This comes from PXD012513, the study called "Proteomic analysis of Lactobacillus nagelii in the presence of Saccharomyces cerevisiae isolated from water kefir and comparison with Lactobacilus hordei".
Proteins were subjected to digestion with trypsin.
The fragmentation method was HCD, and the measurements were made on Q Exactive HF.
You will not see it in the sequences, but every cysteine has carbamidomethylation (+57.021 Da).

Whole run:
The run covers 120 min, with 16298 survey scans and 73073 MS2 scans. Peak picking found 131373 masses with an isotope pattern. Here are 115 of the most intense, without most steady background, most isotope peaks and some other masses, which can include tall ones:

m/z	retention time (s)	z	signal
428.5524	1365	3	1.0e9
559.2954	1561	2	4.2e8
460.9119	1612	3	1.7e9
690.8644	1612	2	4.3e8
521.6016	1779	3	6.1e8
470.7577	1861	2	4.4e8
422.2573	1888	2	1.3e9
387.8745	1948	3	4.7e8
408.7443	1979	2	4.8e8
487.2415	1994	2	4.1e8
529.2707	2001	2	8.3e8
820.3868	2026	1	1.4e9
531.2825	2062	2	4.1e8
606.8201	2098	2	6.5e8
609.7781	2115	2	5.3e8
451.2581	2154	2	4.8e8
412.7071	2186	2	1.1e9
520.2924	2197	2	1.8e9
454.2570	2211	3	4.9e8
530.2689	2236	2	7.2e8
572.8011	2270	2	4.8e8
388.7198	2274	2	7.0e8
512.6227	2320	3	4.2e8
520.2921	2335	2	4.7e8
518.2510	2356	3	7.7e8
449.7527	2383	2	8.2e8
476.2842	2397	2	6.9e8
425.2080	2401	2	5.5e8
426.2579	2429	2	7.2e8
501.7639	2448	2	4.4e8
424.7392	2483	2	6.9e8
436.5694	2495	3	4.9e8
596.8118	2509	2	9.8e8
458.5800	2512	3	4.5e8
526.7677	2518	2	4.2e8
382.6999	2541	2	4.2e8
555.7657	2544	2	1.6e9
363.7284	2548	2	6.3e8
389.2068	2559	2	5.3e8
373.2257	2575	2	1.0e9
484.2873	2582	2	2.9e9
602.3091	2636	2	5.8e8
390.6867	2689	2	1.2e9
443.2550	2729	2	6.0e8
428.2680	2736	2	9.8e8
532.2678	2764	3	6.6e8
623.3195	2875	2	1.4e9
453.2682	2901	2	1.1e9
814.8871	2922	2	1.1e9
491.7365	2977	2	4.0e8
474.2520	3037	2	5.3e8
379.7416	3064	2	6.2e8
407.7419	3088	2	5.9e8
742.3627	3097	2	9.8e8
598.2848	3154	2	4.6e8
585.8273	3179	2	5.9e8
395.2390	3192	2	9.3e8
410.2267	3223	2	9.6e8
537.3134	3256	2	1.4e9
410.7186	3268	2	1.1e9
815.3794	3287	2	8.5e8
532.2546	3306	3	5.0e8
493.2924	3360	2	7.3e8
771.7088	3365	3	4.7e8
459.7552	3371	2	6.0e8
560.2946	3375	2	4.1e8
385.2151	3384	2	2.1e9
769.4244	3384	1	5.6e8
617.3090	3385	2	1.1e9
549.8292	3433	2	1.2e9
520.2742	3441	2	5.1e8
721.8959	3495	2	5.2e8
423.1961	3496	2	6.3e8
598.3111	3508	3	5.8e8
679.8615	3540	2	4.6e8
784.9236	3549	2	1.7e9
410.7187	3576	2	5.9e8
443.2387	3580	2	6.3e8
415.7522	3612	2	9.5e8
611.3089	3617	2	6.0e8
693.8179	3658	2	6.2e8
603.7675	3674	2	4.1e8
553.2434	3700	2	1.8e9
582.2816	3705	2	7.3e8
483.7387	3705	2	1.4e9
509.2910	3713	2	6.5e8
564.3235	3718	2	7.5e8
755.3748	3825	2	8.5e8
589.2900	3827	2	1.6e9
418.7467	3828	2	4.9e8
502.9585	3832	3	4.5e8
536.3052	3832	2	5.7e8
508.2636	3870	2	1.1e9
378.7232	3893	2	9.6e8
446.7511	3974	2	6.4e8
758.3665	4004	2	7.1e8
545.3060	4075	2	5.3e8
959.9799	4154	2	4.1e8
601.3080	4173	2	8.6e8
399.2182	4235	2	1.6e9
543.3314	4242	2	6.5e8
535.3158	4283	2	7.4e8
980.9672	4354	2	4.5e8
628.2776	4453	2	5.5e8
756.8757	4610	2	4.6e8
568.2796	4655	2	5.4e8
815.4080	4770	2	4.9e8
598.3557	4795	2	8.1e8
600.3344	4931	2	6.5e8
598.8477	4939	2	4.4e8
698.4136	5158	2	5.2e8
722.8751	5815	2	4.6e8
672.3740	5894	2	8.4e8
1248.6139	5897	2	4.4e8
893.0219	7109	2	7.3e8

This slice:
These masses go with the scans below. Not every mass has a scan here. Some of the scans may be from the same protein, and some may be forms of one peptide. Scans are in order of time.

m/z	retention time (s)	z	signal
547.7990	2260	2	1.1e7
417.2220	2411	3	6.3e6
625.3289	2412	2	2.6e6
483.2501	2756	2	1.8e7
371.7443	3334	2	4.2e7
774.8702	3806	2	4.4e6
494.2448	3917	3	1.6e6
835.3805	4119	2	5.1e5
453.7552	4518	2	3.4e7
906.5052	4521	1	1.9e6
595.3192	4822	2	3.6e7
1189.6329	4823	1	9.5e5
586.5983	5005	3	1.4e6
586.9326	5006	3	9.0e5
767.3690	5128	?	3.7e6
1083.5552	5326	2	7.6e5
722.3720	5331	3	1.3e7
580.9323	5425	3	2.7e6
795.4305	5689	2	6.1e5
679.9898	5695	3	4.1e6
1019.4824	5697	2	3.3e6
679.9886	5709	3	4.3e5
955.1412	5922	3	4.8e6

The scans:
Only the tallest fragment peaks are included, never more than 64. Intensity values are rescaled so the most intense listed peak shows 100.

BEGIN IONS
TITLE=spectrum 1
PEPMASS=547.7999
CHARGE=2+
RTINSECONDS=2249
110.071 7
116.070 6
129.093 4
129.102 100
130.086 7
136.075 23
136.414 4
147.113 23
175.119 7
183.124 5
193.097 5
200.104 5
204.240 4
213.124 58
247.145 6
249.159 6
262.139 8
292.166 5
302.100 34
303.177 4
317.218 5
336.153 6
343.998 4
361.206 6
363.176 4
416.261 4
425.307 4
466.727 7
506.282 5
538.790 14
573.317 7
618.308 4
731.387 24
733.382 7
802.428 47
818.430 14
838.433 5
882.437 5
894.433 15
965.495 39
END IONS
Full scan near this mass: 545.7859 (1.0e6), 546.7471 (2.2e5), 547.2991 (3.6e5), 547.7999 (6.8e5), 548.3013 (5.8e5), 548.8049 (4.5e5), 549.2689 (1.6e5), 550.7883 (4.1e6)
Peak annotations: y1 at 147.113; y2 at 262.139; y3 at 361.206; y5 at 618.308; y6 at 731.387; y7 at 802.428; y8 at 965.495; b2 at 292.166; b6 at 733.382; y1-H2O at 129.102; y1-NH3 at 130.086; parent-NH3^2 at 538.790; Imm-Y at 136.075
Best match: KYALEQVDK at M+1
Probability: 99%
From: Isoleucine--tRNA ligase (ileS, A0A3Q8CCH4, Liquorilactobacillus hordei)

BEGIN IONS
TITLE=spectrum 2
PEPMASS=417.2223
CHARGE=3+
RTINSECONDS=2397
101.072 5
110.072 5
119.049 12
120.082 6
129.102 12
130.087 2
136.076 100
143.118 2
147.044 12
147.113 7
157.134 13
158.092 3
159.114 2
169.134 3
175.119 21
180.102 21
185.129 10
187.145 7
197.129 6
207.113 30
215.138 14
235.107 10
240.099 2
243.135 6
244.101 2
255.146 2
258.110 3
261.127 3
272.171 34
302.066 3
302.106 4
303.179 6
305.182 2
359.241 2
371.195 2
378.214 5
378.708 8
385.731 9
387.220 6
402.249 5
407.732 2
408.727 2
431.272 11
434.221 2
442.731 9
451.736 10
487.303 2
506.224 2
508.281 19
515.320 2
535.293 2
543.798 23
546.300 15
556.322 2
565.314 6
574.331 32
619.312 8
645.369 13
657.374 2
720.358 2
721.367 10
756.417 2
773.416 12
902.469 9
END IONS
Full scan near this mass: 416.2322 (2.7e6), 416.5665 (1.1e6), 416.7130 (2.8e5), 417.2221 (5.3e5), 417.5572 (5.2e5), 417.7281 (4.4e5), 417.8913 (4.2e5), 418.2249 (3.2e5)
Peak annotations: y1 at 175.119; y2 at 303.179; y3 at 431.272; y4 at 546.300; y5 at 645.369; y6^2 at 387.220; y7 at 902.469; y7^2 at 451.736; y8^2 at 508.281; y9^2 at 543.798; b2 at 235.107; y1-NH3 at 158.092; y6-H2O^2 at 378.214; y6-NH3^2 at 378.708; y7-H2O^2 at 442.731; a2 at 207.113; internal AL-CO at 157.134; internal AL at 185.129; internal LE-CO at 215.138; internal EQ-H2O at 240.099; internal LE at 243.135; internal EQ at 258.110; internal LEQ at 371.195; Imm-Q at 101.072; Imm-Y at 136.076
Best match: YALEQVDKQR
Probability: 99%
From: Isoleucine--tRNA ligase (ileS, A0A3Q8CCH4, Liquorilactobacillus hordei)

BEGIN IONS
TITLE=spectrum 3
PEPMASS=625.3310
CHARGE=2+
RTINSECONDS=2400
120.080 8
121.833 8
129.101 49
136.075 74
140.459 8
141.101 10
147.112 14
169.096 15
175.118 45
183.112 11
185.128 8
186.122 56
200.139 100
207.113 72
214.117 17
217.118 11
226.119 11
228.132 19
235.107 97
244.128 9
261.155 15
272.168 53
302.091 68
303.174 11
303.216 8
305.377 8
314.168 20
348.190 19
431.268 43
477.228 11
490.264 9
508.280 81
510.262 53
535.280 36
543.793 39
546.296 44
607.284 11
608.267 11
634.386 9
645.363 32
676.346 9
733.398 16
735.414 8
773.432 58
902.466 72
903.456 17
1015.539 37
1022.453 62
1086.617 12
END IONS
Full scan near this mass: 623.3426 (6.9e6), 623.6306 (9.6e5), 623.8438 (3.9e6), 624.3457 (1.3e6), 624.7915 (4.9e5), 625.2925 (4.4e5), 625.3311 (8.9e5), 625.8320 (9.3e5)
Same neutral mass as scan 2, in a different charge state and at about the same time. Shared peaks include scan 2's y1, y2, y3, y4, y5, y7, y8^2 and y9^2.
Peak annotations: y1 at 175.118; y2 at 303.174; y3 at 431.268; y4 at 546.296; y5 at 645.363; y6 at 773.432; y7 at 902.466; y8 at 1015.539; y8^2 at 508.280; y9^2 at 543.793; b2 at 235.107; b3 at 348.190; b4 at 477.228; y9-NH3^2 at 535.280; a2 at 207.113; internal AL at 185.128; internal QV-CO at 200.139; internal QV at 228.132; internal DK at 244.128; internal ALE at 314.168; Imm-Y at 136.075
Best match: YALEQVDKQR
Probability: 99%
From: Isoleucine--tRNA ligase (ileS, A0A3Q8CCH4, Liquorilactobacillus hordei)

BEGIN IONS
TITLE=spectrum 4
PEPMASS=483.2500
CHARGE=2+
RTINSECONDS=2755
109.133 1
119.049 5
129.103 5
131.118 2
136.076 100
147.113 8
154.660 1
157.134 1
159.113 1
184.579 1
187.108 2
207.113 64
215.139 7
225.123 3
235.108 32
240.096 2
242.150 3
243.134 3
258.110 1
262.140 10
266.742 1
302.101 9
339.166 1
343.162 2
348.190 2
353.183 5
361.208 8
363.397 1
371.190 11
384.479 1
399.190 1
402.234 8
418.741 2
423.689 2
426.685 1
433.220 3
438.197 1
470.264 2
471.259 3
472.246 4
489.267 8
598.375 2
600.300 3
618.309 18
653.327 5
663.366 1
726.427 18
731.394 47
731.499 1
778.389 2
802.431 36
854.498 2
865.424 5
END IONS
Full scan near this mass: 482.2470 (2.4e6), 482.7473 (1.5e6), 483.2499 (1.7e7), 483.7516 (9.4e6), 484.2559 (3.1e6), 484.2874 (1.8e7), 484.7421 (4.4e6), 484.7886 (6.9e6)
Relative to scan 2, the neutral mass is about 284.16 Da lighter. Shared peaks include scan 2's b2. Moved by the same mass: scan 2's y3 to 147.113 (y1 here), y4 to 262.140 (y2 here), y5 to 361.208 (y3 here), y7 to 618.309 (y5 here).
Peak annotations: y1 at 147.113; y2 at 262.140; y3 at 361.208; y4 at 489.267; y5 at 618.309; y6 at 731.394; y7 at 802.431; b2 at 235.108; b3 at 348.190; y1-H2O at 129.103; y4-H2O at 471.259; y4-NH3 at 472.246; y5-H2O at 600.300; a2 at 207.113; internal LE-CO at 215.139; internal LE-H2O at 225.123; internal EQ-H2O at 240.096; internal LE at 243.134; internal EQ at 258.110; internal QVD at 343.162; internal LEQ-H2O at 353.183; internal LEQ at 371.190; internal LEQV at 470.264; Imm-Y at 136.076
Best match: YALEQVDK
Probability: 99%
From: Isoleucine--tRNA ligase (ileS, A0A3Q8CCH4, Liquorilactobacillus hordei)

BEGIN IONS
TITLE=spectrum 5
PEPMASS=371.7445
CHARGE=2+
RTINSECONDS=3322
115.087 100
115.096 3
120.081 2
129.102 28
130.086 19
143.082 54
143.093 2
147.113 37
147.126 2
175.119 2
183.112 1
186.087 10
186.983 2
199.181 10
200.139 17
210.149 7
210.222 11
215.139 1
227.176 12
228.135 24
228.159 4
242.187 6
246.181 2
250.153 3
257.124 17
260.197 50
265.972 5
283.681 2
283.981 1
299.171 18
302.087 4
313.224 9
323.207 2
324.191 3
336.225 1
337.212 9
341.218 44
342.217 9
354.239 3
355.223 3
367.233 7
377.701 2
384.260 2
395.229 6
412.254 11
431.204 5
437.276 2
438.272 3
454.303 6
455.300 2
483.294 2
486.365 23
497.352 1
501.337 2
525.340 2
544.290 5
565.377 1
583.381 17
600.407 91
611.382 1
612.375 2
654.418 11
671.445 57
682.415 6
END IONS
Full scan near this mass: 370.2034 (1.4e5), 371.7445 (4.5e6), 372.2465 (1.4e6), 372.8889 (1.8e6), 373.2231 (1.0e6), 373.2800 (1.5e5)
Peak annotations: y1 at 147.113; y2 at 260.197; y4 at 486.365; y5 at 600.407; y6 at 671.445; y6^2 at 336.225; b2 at 143.082; b3 at 257.124; b5 at 483.294; y1-H2O at 129.102; y1-NH3 at 130.086; y2-H2O at 242.187; y5-NH3 at 583.381; y6-NH3 at 654.418; a2 at 115.087; a5 at 455.300; internal AN at 186.087; internal LL-CO at 199.181; internal NL-CO at 200.139; internal LL at 227.176; internal NL at 228.135; internal ANL at 299.171; internal NLL at 341.218; internal ANLL at 412.254; internal NLLL at 454.303
Best match: AANLLLK
Probability: 80%
Other candidates: AANLILK 20%
From: Isoleucine--tRNA ligase (ileS, A0A3Q8CCH4, Liquorilactobacillus hordei)

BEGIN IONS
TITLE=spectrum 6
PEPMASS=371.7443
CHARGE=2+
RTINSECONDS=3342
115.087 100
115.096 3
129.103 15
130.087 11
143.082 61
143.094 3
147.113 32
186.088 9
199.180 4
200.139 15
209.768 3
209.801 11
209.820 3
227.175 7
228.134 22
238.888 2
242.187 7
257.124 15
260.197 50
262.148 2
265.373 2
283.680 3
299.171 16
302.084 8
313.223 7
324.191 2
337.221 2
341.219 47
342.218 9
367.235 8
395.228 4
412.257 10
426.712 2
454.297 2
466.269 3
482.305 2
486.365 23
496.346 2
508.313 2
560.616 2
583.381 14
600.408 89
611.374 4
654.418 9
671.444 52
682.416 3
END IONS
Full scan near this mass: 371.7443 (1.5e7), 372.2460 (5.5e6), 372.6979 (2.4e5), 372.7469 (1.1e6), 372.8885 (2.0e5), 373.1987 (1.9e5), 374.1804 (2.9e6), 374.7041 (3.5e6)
Peak annotations: y1 at 147.113; y2 at 260.197; y4 at 486.365; y5 at 600.408; y6 at 671.444; b2 at 143.082; b3 at 257.124; y1-H2O at 129.103; y1-NH3 at 130.087; y2-H2O at 242.187; y5-NH3 at 583.381; y6-NH3 at 654.418; b5-NH3 at 466.269; a2 at 115.087; internal AN at 186.088; internal LL-CO at 199.180; internal NL-CO at 200.139; internal LL at 227.175; internal NL at 228.134; internal ANL at 299.171; internal NLL at 341.219; internal ANLL at 412.257
Best match: AANLLLK
Probability: 80%
Other candidates: AANLILK 20%
From: Isoleucine--tRNA ligase (ileS, A0A3Q8CCH4, Liquorilactobacillus hordei)

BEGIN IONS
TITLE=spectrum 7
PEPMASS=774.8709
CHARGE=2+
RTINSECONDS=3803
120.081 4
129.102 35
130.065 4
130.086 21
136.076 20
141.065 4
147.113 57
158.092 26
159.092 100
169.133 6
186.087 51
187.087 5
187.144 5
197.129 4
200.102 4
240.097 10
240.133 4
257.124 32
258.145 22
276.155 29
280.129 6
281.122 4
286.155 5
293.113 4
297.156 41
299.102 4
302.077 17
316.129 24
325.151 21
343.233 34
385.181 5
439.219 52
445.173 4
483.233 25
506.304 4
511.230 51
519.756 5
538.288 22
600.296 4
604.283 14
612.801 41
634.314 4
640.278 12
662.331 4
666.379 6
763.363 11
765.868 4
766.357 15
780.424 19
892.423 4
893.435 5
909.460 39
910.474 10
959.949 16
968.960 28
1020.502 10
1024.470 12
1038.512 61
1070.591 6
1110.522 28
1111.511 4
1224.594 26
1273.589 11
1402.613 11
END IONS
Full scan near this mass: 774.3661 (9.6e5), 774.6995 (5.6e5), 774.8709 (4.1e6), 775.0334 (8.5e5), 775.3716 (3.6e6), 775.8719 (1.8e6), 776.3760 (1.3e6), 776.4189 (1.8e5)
Peak annotations: y1 at 147.113; y2 at 276.155; y3 at 439.219; y4 at 538.288; y5 at 666.379; y6 at 780.424; y7 at 909.460; y8 at 1038.512; y8^2 at 519.756; y9 at 1224.594; y9^2 at 612.801; y10^2 at 662.331; b3 at 325.151; b4 at 511.230; b5 at 640.278; b9 at 1110.522; b10 at 1273.589; b11 at 1402.613; y1-H2O at 129.102; y1-NH3 at 130.086; y2-H2O at 258.145; y8-H2O at 1020.502; y9-NH3^2 at 604.283; a3 at 297.156; a4 at 483.233; parent-H2O^2 at 765.868; parent-NH3^2 at 766.357; internal VW at 286.155; internal YE at 293.113; internal WE at 316.129; internal WEE at 445.173; Imm-Y at 136.076; Imm-W at 159.092
Best match: [-17.0265]-QNVWEENKVYEK
Probability: 99%
From: Isoleucine--tRNA ligase (ileS, A0A3Q8CCH4, Liquorilactobacillus hordei)

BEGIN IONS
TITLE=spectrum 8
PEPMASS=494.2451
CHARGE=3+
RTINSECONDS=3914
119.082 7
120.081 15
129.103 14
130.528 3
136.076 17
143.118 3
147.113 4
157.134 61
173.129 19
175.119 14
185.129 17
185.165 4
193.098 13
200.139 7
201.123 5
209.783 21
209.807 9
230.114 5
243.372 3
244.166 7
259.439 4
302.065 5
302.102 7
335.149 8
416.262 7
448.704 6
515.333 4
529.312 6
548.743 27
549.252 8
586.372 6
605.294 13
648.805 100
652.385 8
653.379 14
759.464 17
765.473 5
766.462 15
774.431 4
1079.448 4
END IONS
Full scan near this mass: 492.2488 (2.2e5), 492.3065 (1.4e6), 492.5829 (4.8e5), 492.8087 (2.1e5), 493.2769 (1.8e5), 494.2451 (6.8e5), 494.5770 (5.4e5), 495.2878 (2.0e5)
Peak annotations: y1 at 175.119; y2 at 335.149; y6^2 at 448.704; y8^2 at 548.743; y9^2 at 605.294; y10^2 at 648.805; b2 at 185.129; y8-NH3 at 1079.448; a2 at 157.134; a3 at 244.166; internal LS-CO at 173.129; internal LS at 201.123; Imm-F at 120.081
Best match: ALSIAEFREECR
Probability: 99%
From: Isoleucine--tRNA ligase (ileS, A0A3Q8CCH4, Liquorilactobacillus hordei)

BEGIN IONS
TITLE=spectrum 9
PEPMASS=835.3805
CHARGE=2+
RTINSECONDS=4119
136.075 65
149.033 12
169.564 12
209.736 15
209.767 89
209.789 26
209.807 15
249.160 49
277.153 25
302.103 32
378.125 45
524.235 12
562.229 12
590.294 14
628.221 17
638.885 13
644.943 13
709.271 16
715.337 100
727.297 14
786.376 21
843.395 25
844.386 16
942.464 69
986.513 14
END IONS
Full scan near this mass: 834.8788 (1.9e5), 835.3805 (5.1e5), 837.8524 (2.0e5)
Peak annotations: y6 at 715.337; y7 at 843.395; y8 at 942.464; b3 at 378.125; b5 at 628.221; b6 at 727.297; b6-H2O at 709.271; Imm-Y at 136.075
Best match: DFDYSVVQPEGEQR at M+1
Probability: 90%
From: Isoleucine--tRNA ligase (ileS, A0A3Q8CCH4, Liquorilactobacillus hordei)

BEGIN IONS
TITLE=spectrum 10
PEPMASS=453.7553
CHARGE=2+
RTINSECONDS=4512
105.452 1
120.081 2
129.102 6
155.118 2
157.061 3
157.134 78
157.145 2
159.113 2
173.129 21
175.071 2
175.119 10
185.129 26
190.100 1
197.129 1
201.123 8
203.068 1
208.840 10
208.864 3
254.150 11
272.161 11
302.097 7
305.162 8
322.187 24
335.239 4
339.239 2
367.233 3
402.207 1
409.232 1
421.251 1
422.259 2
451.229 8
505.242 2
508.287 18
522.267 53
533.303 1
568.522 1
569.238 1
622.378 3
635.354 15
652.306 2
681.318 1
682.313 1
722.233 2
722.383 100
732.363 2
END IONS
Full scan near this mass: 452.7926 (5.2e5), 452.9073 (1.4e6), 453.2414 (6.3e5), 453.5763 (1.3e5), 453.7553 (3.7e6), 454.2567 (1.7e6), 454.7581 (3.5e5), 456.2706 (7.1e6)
Peak annotations: y1 at 175.119; y2 at 322.187; y3 at 451.229; y4 at 522.267; y5 at 635.354; y6 at 722.383; b2 at 185.129; b3 at 272.161; y2-NH3 at 305.162; y4-NH3 at 505.242; y7-H2O^2 at 409.232; b3-H2O at 254.150; b4-H2O at 367.233; a2 at 157.134; internal LS-CO at 173.129; internal LS at 201.123; Imm-F at 120.081
Best match: ALSIAEFR
Probability: 99%
From: Isoleucine--tRNA ligase (ileS, A0A3Q8CCH4, Liquorilactobacillus hordei)

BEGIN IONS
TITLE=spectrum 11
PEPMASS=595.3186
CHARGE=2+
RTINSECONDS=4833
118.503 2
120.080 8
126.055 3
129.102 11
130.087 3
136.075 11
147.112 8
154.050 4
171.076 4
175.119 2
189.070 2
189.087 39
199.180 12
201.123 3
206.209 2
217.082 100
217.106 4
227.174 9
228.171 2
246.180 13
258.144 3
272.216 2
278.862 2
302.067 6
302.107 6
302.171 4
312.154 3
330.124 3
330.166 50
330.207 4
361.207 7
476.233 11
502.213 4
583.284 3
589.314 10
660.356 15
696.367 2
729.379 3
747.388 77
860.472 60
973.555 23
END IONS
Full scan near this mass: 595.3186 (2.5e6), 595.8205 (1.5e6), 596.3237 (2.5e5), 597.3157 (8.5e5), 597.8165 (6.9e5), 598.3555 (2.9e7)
Peak annotations: y1 at 147.112; y2 at 246.180; y3 at 361.207; y4 at 476.233; y5 at 589.314; y6 at 660.356; y7 at 747.388; y8 at 860.472; y9 at 973.555; b2 at 217.082; b3 at 330.166; y1-H2O at 129.102; y1-NH3 at 130.087; y2-H2O at 228.171; y7-H2O at 729.379; b3-H2O at 312.154; a2 at 189.087; a3 at 302.171; internal IL-CO at 199.180; internal LS at 201.123; internal IL at 227.174
Best match: SEILSAIDDVK
Probability: 99%
From: Isoleucine--tRNA ligase (ileS, A0A3Q8CCH4, Liquorilactobacillus hordei)

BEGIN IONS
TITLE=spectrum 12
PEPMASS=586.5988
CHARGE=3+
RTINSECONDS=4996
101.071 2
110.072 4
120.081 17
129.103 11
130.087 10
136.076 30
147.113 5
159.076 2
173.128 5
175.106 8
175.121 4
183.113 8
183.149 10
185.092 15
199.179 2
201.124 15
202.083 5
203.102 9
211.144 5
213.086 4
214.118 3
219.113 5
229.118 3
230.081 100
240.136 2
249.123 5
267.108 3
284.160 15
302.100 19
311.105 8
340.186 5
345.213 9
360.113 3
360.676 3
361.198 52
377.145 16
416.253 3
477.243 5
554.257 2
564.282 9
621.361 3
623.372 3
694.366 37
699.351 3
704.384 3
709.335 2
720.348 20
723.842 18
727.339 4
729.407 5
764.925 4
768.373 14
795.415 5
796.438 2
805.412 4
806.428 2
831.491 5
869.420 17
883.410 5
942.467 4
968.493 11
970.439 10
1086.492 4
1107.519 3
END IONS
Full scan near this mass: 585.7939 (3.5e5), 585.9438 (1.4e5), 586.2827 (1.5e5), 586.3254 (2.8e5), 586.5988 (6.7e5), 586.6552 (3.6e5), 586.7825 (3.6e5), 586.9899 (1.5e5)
Peak annotations: y1 at 175.121; y2 at 361.198; y5 at 720.348; y5^2 at 360.676; y6 at 883.410; y7 at 970.439; y8 at 1107.519; y8^2 at 554.257; y11^2 at 723.842; b2 at 311.105; internal PLE at 340.186; internal PLEH at 477.243; internal PLEHS at 564.282; internal PLEHSY at 727.339; Imm-H at 110.072; Imm-F at 120.081; Imm-Y at 136.076
Best match: YM[+15.9949]PLEHSYPFDWR at M+1
Probability: 80%
Other candidates: YM[+15.9949]PIEHSYPFDWR at M+1 15%
From: Isoleucine--tRNA ligase (ileS, A0A3Q8CCH4, Liquorilactobacillus hordei)

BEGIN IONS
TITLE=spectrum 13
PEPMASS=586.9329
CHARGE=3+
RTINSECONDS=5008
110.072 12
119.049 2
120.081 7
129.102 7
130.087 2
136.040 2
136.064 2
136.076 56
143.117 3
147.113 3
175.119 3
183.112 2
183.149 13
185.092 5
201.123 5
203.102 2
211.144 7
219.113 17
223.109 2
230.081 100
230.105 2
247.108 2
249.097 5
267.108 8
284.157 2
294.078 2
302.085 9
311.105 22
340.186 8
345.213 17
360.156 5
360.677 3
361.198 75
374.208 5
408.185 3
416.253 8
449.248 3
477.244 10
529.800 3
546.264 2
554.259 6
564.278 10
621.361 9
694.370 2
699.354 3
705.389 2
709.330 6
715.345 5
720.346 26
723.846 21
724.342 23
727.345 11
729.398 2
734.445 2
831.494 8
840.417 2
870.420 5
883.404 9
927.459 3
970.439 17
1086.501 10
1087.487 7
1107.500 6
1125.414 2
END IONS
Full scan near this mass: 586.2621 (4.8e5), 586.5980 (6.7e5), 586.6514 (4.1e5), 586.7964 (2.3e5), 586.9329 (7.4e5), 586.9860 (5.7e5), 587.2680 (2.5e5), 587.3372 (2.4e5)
Peak annotations: y1 at 175.119; y2 at 361.198; y5 at 720.346; y5^2 at 360.677; y6 at 883.404; y7 at 970.439; y8 at 1107.500; y8^2 at 554.259; y11^2 at 723.846; b2 at 311.105; y3-NH3^2 at 230.105; b2-CH4SO at 247.108; internal PL-CO at 183.149; internal PL at 211.144; internal EH-H2O at 249.097; internal EH at 267.108; internal PLE at 340.186; internal PFD at 360.156; internal PLEH at 477.244; internal PLEHS at 564.278; internal PLEHSY at 727.345; Imm-H at 110.072; Imm-F at 120.081; Imm-Y at 136.076; y11^2 M+1 at 724.342
Best match: YM[+15.9949]PLEHSYPFDWR at M+2
Probability: 80%
Other candidates: YM[+15.9949]PIEHSYPFDWR at M+2 15%
From: Isoleucine--tRNA ligase (ileS, A0A3Q8CCH4, Liquorilactobacillus hordei)

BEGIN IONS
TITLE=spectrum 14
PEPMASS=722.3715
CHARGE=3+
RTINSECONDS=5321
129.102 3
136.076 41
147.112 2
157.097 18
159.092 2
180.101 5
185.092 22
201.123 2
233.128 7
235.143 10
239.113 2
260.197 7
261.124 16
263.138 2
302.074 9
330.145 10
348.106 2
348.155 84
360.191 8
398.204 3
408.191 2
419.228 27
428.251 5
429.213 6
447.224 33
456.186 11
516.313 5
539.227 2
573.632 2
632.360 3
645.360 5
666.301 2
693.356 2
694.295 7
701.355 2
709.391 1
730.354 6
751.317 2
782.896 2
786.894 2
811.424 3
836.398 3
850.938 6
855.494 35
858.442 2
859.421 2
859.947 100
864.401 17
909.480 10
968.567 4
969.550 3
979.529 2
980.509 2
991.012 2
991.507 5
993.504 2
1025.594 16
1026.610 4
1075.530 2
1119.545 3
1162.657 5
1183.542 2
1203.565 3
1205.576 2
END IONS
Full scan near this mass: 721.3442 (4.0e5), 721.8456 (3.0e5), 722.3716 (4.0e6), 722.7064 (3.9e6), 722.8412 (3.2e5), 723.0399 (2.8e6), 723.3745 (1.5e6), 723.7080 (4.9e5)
Peak annotations: y1 at 147.112; y2 at 260.197; y4 at 516.313; y5 at 645.360; y7 at 855.494; y7^2 at 428.251; y9 at 1025.594; y10 at 1162.657; y11^2 at 632.360; y14^2 at 811.424; y15^2 at 859.947; y16^2 at 909.480; y17^2 at 991.012; y18^3 at 693.356; b2 at 185.092; b3 at 348.155; b4 at 447.224; y1-H2O at 129.102; y15-H2O^2 at 850.938; b3-H2O at 330.145; b4-H2O at 429.213; a2 at 157.097; a4 at 419.228; internal PY-CO at 233.128; internal YV-CO at 235.143; internal TH at 239.113; internal PY at 261.124; internal YV at 263.138; internal PYV at 360.191; internal PGWD at 456.186; internal PGWDTH at 694.295; internal PIEQQL at 709.391; Imm-Y at 136.076; Imm-W at 159.092
Best match: SPYVPGWDTHGLPIEQQLK
Probability: 99%
From: Isoleucine--tRNA ligase (ileS, A0A3Q8CCH4, Liquorilactobacillus hordei)

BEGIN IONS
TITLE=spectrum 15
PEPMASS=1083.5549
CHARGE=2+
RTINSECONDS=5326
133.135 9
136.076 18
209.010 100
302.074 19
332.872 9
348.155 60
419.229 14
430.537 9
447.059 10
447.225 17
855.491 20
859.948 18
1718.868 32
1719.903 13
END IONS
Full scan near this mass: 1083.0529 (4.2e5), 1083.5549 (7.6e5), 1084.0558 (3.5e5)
Peak annotations: y7 at 855.491; y15 at 1718.868; y15^2 at 859.948; b3 at 348.155; b4 at 447.225; a4 at 419.229; Imm-Y at 136.076
Best match: SPYVPGWDTHGLPIEQQLK at M+1
Probability: 60%
From: Isoleucine--tRNA ligase (ileS, A0A3Q8CCH4, Liquorilactobacillus hordei), if the peptide is right

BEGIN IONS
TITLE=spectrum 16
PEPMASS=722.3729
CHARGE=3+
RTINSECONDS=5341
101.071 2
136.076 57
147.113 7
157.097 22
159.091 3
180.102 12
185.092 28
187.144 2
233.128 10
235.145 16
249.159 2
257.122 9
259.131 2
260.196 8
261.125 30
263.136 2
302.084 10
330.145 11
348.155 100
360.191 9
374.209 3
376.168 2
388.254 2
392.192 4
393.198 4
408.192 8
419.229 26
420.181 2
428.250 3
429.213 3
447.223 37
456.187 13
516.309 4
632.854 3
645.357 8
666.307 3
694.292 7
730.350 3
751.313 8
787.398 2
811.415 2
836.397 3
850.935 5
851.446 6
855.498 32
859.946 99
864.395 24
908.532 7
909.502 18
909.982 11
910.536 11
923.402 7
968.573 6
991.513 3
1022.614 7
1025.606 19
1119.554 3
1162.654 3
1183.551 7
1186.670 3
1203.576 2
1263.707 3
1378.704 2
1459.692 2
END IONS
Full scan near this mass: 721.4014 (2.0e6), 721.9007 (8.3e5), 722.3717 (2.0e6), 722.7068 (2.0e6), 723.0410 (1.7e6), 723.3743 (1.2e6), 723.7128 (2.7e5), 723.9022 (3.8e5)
The same precursor as scan 14 and at about the same time. Recurring here: that scan's y4, y5, y7, y7^2, y9, y10, y14^2 and y15^2.
Peak annotations: y1 at 147.113; y2 at 260.196; y3 at 388.254; y4 at 516.309; y5 at 645.357; y7 at 855.498; y7^2 at 428.250; y8 at 968.573; y9 at 1025.606; y10 at 1162.654; y11 at 1263.707; y14^2 at 811.415; y15^2 at 859.946; b2 at 185.092; b3 at 348.155; b4 at 447.223; y15-H2O^2 at 850.935; b3-H2O at 330.145; b4-H2O at 429.213; a2 at 157.097; a4 at 419.229; internal PY-CO at 233.128; internal YV-CO at 235.145; internal QQ at 257.122; internal PY at 261.125; internal YV at 263.136; internal PYV at 360.191; internal PGWD at 456.187; internal PGWDTH at 694.292; Imm-Q at 101.071; Imm-Y at 136.076; Imm-W at 159.091
Best match: SPYVPGWDTHGLPIEQQLK
Probability: 99%
From: Isoleucine--tRNA ligase (ileS, A0A3Q8CCH4, Liquorilactobacillus hordei)

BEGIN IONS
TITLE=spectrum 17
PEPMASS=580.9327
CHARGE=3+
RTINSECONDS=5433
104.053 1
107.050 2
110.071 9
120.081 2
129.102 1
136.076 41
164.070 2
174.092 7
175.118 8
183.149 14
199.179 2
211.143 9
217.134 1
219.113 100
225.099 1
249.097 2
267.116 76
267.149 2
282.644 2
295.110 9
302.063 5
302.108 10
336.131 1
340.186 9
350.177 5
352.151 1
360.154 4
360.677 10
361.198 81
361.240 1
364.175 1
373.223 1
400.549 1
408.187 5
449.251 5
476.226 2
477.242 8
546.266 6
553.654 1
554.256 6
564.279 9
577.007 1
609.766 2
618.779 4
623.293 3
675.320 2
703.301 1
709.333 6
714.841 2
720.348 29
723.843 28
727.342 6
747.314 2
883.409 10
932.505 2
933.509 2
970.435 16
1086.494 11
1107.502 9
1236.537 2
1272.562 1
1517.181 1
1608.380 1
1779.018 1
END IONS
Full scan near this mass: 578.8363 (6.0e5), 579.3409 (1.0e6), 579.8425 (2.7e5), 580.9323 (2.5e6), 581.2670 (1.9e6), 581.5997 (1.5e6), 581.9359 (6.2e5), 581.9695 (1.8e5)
Peak annotations: y1 at 175.118; y2 at 361.198; y3 at 476.226; y4 at 623.293; y5 at 720.348; y5^2 at 360.677; y6 at 883.409; y7 at 970.435; y8 at 1107.502; y8^2 at 554.256; y9 at 1236.537; y9^2 at 618.779; y10^2 at 675.320; y11^2 at 723.843; b2 at 295.110; y9-H2O^2 at 609.766; y11-H2O^2 at 714.841; a2 at 267.116; a3 at 364.175; internal PL-CO at 183.149; internal PL at 211.143; internal HS at 225.099; internal PLE at 340.186; internal PFD at 360.154; internal PLEH at 477.242; internal PLEHS at 564.279; internal PLEHSY at 727.342; Imm-M at 104.053; Imm-H at 110.071; Imm-F at 120.081; Imm-Y at 136.076
Best match: YMPLEHSYPFDWR
Probability: 65%
Other candidates: YMPIEHSYPFDWR 35%
From: Isoleucine--tRNA ligase (ileS, A0A3Q8CCH4, Liquorilactobacillus hordei)

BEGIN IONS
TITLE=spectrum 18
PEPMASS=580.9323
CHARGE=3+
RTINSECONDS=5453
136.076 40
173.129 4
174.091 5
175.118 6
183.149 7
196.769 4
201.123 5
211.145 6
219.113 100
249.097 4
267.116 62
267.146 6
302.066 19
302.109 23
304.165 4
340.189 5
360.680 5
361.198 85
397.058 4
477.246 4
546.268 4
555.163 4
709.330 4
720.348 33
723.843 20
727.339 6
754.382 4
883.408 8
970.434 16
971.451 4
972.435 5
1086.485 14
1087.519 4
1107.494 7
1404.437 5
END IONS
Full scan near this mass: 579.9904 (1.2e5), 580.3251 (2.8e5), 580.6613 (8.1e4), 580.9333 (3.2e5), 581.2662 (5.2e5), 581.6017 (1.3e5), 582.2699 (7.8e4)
Peak annotations: y1 at 175.118; y2 at 361.198; y5 at 720.348; y5^2 at 360.680; y6 at 883.408; y7 at 970.434; y8 at 1107.494; y11^2 at 723.843; a2 at 267.116; internal PL-CO at 183.149; internal PL at 211.145; internal PLEH at 477.246; internal PLEHSY at 727.339; Imm-Y at 136.076
Best match: YMPLEHSYPFDWR
Probability: 65%
Other candidates: YMPIEHSYPFDWR 35%
From: Isoleucine--tRNA ligase (ileS, A0A3Q8CCH4, Liquorilactobacillus hordei)

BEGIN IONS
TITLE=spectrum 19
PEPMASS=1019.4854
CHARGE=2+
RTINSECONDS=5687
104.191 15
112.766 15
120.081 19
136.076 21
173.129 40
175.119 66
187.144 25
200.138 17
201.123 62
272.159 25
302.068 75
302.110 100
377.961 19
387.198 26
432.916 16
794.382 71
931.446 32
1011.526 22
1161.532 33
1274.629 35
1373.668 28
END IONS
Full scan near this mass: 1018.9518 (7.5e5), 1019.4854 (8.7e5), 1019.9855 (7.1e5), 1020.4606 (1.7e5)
Peak annotations: y1 at 175.119; y3 at 387.198; y6 at 794.382; y7 at 931.446; y9 at 1161.532; y10 at 1274.629; Imm-F at 120.081; Imm-Y at 136.076
Best match: GSDLEYVLTEHPFYPDR
Probability: 90%
From: Isoleucine--tRNA ligase (ileS, A0A3Q8CCH4, Liquorilactobacillus hordei)

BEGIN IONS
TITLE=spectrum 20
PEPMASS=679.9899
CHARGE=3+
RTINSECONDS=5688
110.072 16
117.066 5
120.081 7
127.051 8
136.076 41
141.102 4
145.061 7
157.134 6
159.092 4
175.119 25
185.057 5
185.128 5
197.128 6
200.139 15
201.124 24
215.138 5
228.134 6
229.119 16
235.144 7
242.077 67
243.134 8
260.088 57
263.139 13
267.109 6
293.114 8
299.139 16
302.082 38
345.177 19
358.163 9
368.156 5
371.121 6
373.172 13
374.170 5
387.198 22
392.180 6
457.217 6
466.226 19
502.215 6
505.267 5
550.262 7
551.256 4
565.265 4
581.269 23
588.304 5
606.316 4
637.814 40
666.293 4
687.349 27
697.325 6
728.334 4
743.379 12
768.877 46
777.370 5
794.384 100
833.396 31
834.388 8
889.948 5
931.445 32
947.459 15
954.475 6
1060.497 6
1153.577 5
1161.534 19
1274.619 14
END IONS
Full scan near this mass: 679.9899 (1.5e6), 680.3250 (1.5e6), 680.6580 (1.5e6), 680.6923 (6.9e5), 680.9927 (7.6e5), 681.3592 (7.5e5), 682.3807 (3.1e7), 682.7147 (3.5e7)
Same neutral mass as scan 19, at another charge and at about the same time. Shared peaks include scan 19's y1, y3, y6, y7, y9 and y10.
Peak annotations: y1 at 175.119; y3 at 387.198; y4 at 550.262; y5 at 697.325; y6 at 794.384; y7 at 931.445; y7^2 at 466.226; y8 at 1060.497; y9 at 1161.534; y9^2 at 581.269; y10 at 1274.619; y10^2 at 637.814; y11^2 at 687.349; y12^2 at 768.877; y13^2 at 833.396; y14^2 at 889.948; y15^2 at 947.459; b2 at 145.061; b3 at 260.088; b4 at 373.172; b5 at 502.215; y7-H2O^2 at 457.217; b2-H2O at 127.051; b3-H2O at 242.077; a2 at 117.066; a4 at 345.177; internal LT-H2O at 197.128; internal DL-CO at 201.124; internal LT at 215.138; internal DL at 229.119; internal YV-CO at 235.144; internal LE at 243.134; internal YV at 263.139; internal EH at 267.109; internal EY at 293.114; internal DLE at 358.163; internal TEH at 368.156; internal EYV-H2O at 374.170; internal EYV at 392.180; internal LEYV at 505.267; Imm-H at 110.072; Imm-F at 120.081; Imm-Y at 136.076
Best match: GSDLEYVLTEHPFYPDR
Probability: 99%
From: Isoleucine--tRNA ligase (ileS, A0A3Q8CCH4, Liquorilactobacillus hordei)

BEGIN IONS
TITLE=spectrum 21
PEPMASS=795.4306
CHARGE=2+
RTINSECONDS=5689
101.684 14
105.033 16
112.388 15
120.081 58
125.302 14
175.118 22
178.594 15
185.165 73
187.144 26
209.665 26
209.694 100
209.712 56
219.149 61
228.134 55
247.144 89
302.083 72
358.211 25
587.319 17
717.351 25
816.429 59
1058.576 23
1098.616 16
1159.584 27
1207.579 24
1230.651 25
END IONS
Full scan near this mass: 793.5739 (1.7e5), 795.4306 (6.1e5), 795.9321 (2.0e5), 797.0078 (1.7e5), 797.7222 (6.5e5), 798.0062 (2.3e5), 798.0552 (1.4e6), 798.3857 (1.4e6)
Peak annotations: y1 at 175.118; y6 at 717.351; y7 at 816.429; y10 at 1159.584; y11 at 1230.651; b2 at 247.144; a2 at 219.149; Imm-F at 120.081
Best match: FVIATELVEVNAER
Probability: 90%
From: Isoleucine--tRNA ligase (ileS, A0A3Q8CCH4, Liquorilactobacillus hordei)

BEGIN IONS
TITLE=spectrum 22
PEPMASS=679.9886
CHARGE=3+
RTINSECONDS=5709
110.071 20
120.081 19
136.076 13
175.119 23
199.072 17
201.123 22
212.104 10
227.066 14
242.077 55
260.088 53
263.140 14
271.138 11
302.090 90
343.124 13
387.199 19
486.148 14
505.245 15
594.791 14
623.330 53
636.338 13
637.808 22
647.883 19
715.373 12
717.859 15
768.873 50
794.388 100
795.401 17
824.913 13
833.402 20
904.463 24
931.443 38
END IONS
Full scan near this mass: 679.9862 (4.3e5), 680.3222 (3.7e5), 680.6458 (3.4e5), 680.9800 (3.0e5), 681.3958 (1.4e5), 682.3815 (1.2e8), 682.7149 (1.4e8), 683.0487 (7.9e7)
The same precursor as scan 20 and at about the same time. Recurring here: that scan's b3, y1, y3, y6, y7, y10^2, y12^2 and y13^2.
Peak annotations: y1 at 175.119; y3 at 387.199; y6 at 794.388; y7 at 931.443; y10^2 at 637.808; y12^2 at 768.873; y13^2 at 833.402; b3 at 260.088; b3-H2O at 242.077; internal YV at 263.140; internal PFYP at 505.245; Imm-H at 110.071; Imm-F at 120.081; Imm-Y at 136.076
Best match: GSDLEYVLTEHPFYPDR
Probability: 99%
From: Isoleucine--tRNA ligase (ileS, A0A3Q8CCH4, Liquorilactobacillus hordei)

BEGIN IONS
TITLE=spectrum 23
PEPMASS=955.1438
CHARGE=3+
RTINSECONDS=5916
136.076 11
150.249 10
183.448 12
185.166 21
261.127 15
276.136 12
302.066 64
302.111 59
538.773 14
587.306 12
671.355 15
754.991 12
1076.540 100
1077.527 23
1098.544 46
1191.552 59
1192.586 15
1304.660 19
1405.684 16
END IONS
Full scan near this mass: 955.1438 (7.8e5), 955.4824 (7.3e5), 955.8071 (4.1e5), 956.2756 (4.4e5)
Peak annotations: y9 at 1076.540; y9^2 at 538.773; y10 at 1191.552; y11 at 1304.660; y12 at 1405.684; b10 at 1098.544; Imm-Y at 136.076
Best match: RLGVAGEWDNPYVTLDPTFEAQEVR at M+1
Probability: 60%
From: Isoleucine--tRNA ligase (ileS, A0A3Q8CCH4, Liquorilactobacillus hordei), if the peptide is right

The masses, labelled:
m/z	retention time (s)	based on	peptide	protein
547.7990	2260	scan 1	KYALEQVDK at M+1	ileS
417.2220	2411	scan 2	YALEQVDKQR	ileS
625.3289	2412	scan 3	YALEQVDKQR	ileS
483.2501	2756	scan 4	YALEQVDK	ileS
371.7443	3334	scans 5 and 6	AANLLLK (I or L uncertain)	ileS
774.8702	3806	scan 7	[-17.0265]-QNVWEENKVYEK	ileS
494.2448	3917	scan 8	ALSIAEFREECR	ileS
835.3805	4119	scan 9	DFDYSVVQPEGEQR at M+1	ileS
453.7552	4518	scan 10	ALSIAEFR	ileS
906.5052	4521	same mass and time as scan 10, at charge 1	ALSIAEFR	ileS
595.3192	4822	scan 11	SEILSAIDDVK	ileS
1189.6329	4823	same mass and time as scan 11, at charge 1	SEILSAIDDVK	ileS
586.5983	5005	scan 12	YM[+15.9949]PLEHSYPFDWR at M+1 (I or L uncertain)	ileS
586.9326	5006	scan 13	YM[+15.9949]PLEHSYPFDWR at M+2 (I or L uncertain)	ileS
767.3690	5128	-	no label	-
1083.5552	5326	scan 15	SPYVPGWDTHGLPIEQQLK at M+1 (uncertain)	ileS, if the peptide is right
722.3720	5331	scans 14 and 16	SPYVPGWDTHGLPIEQQLK	ileS
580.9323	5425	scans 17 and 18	YMPLEHSYPFDWR (I or L uncertain)	ileS
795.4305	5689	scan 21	FVIATELVEVNAER	ileS
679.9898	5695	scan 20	GSDLEYVLTEHPFYPDR	ileS
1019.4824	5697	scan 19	GSDLEYVLTEHPFYPDR	ileS
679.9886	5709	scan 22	GSDLEYVLTEHPFYPDR	ileS
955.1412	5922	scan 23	RLGVAGEWDNPYVTLDPTFEAQEVR at M+1 (uncertain)	ileS, if the peptide is right

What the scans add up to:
- Scans 1, 2, 3, 4, 5, 6, 7, 8, 9, 10, 11, 12, 13, 14, 16, 17, 18, 19, 20, 21 and 22: 13 peptides of Isoleucine--tRNA ligase (ileS, A0A3Q8CCH4, Liquorilactobacillus hordei). These scans cover residues 28-39, 88-106, 114-136, 248-261, 263-276, 290-306, 382-401 and 423-433 of its 932 residues. Scans 15 and 23 may belong here too.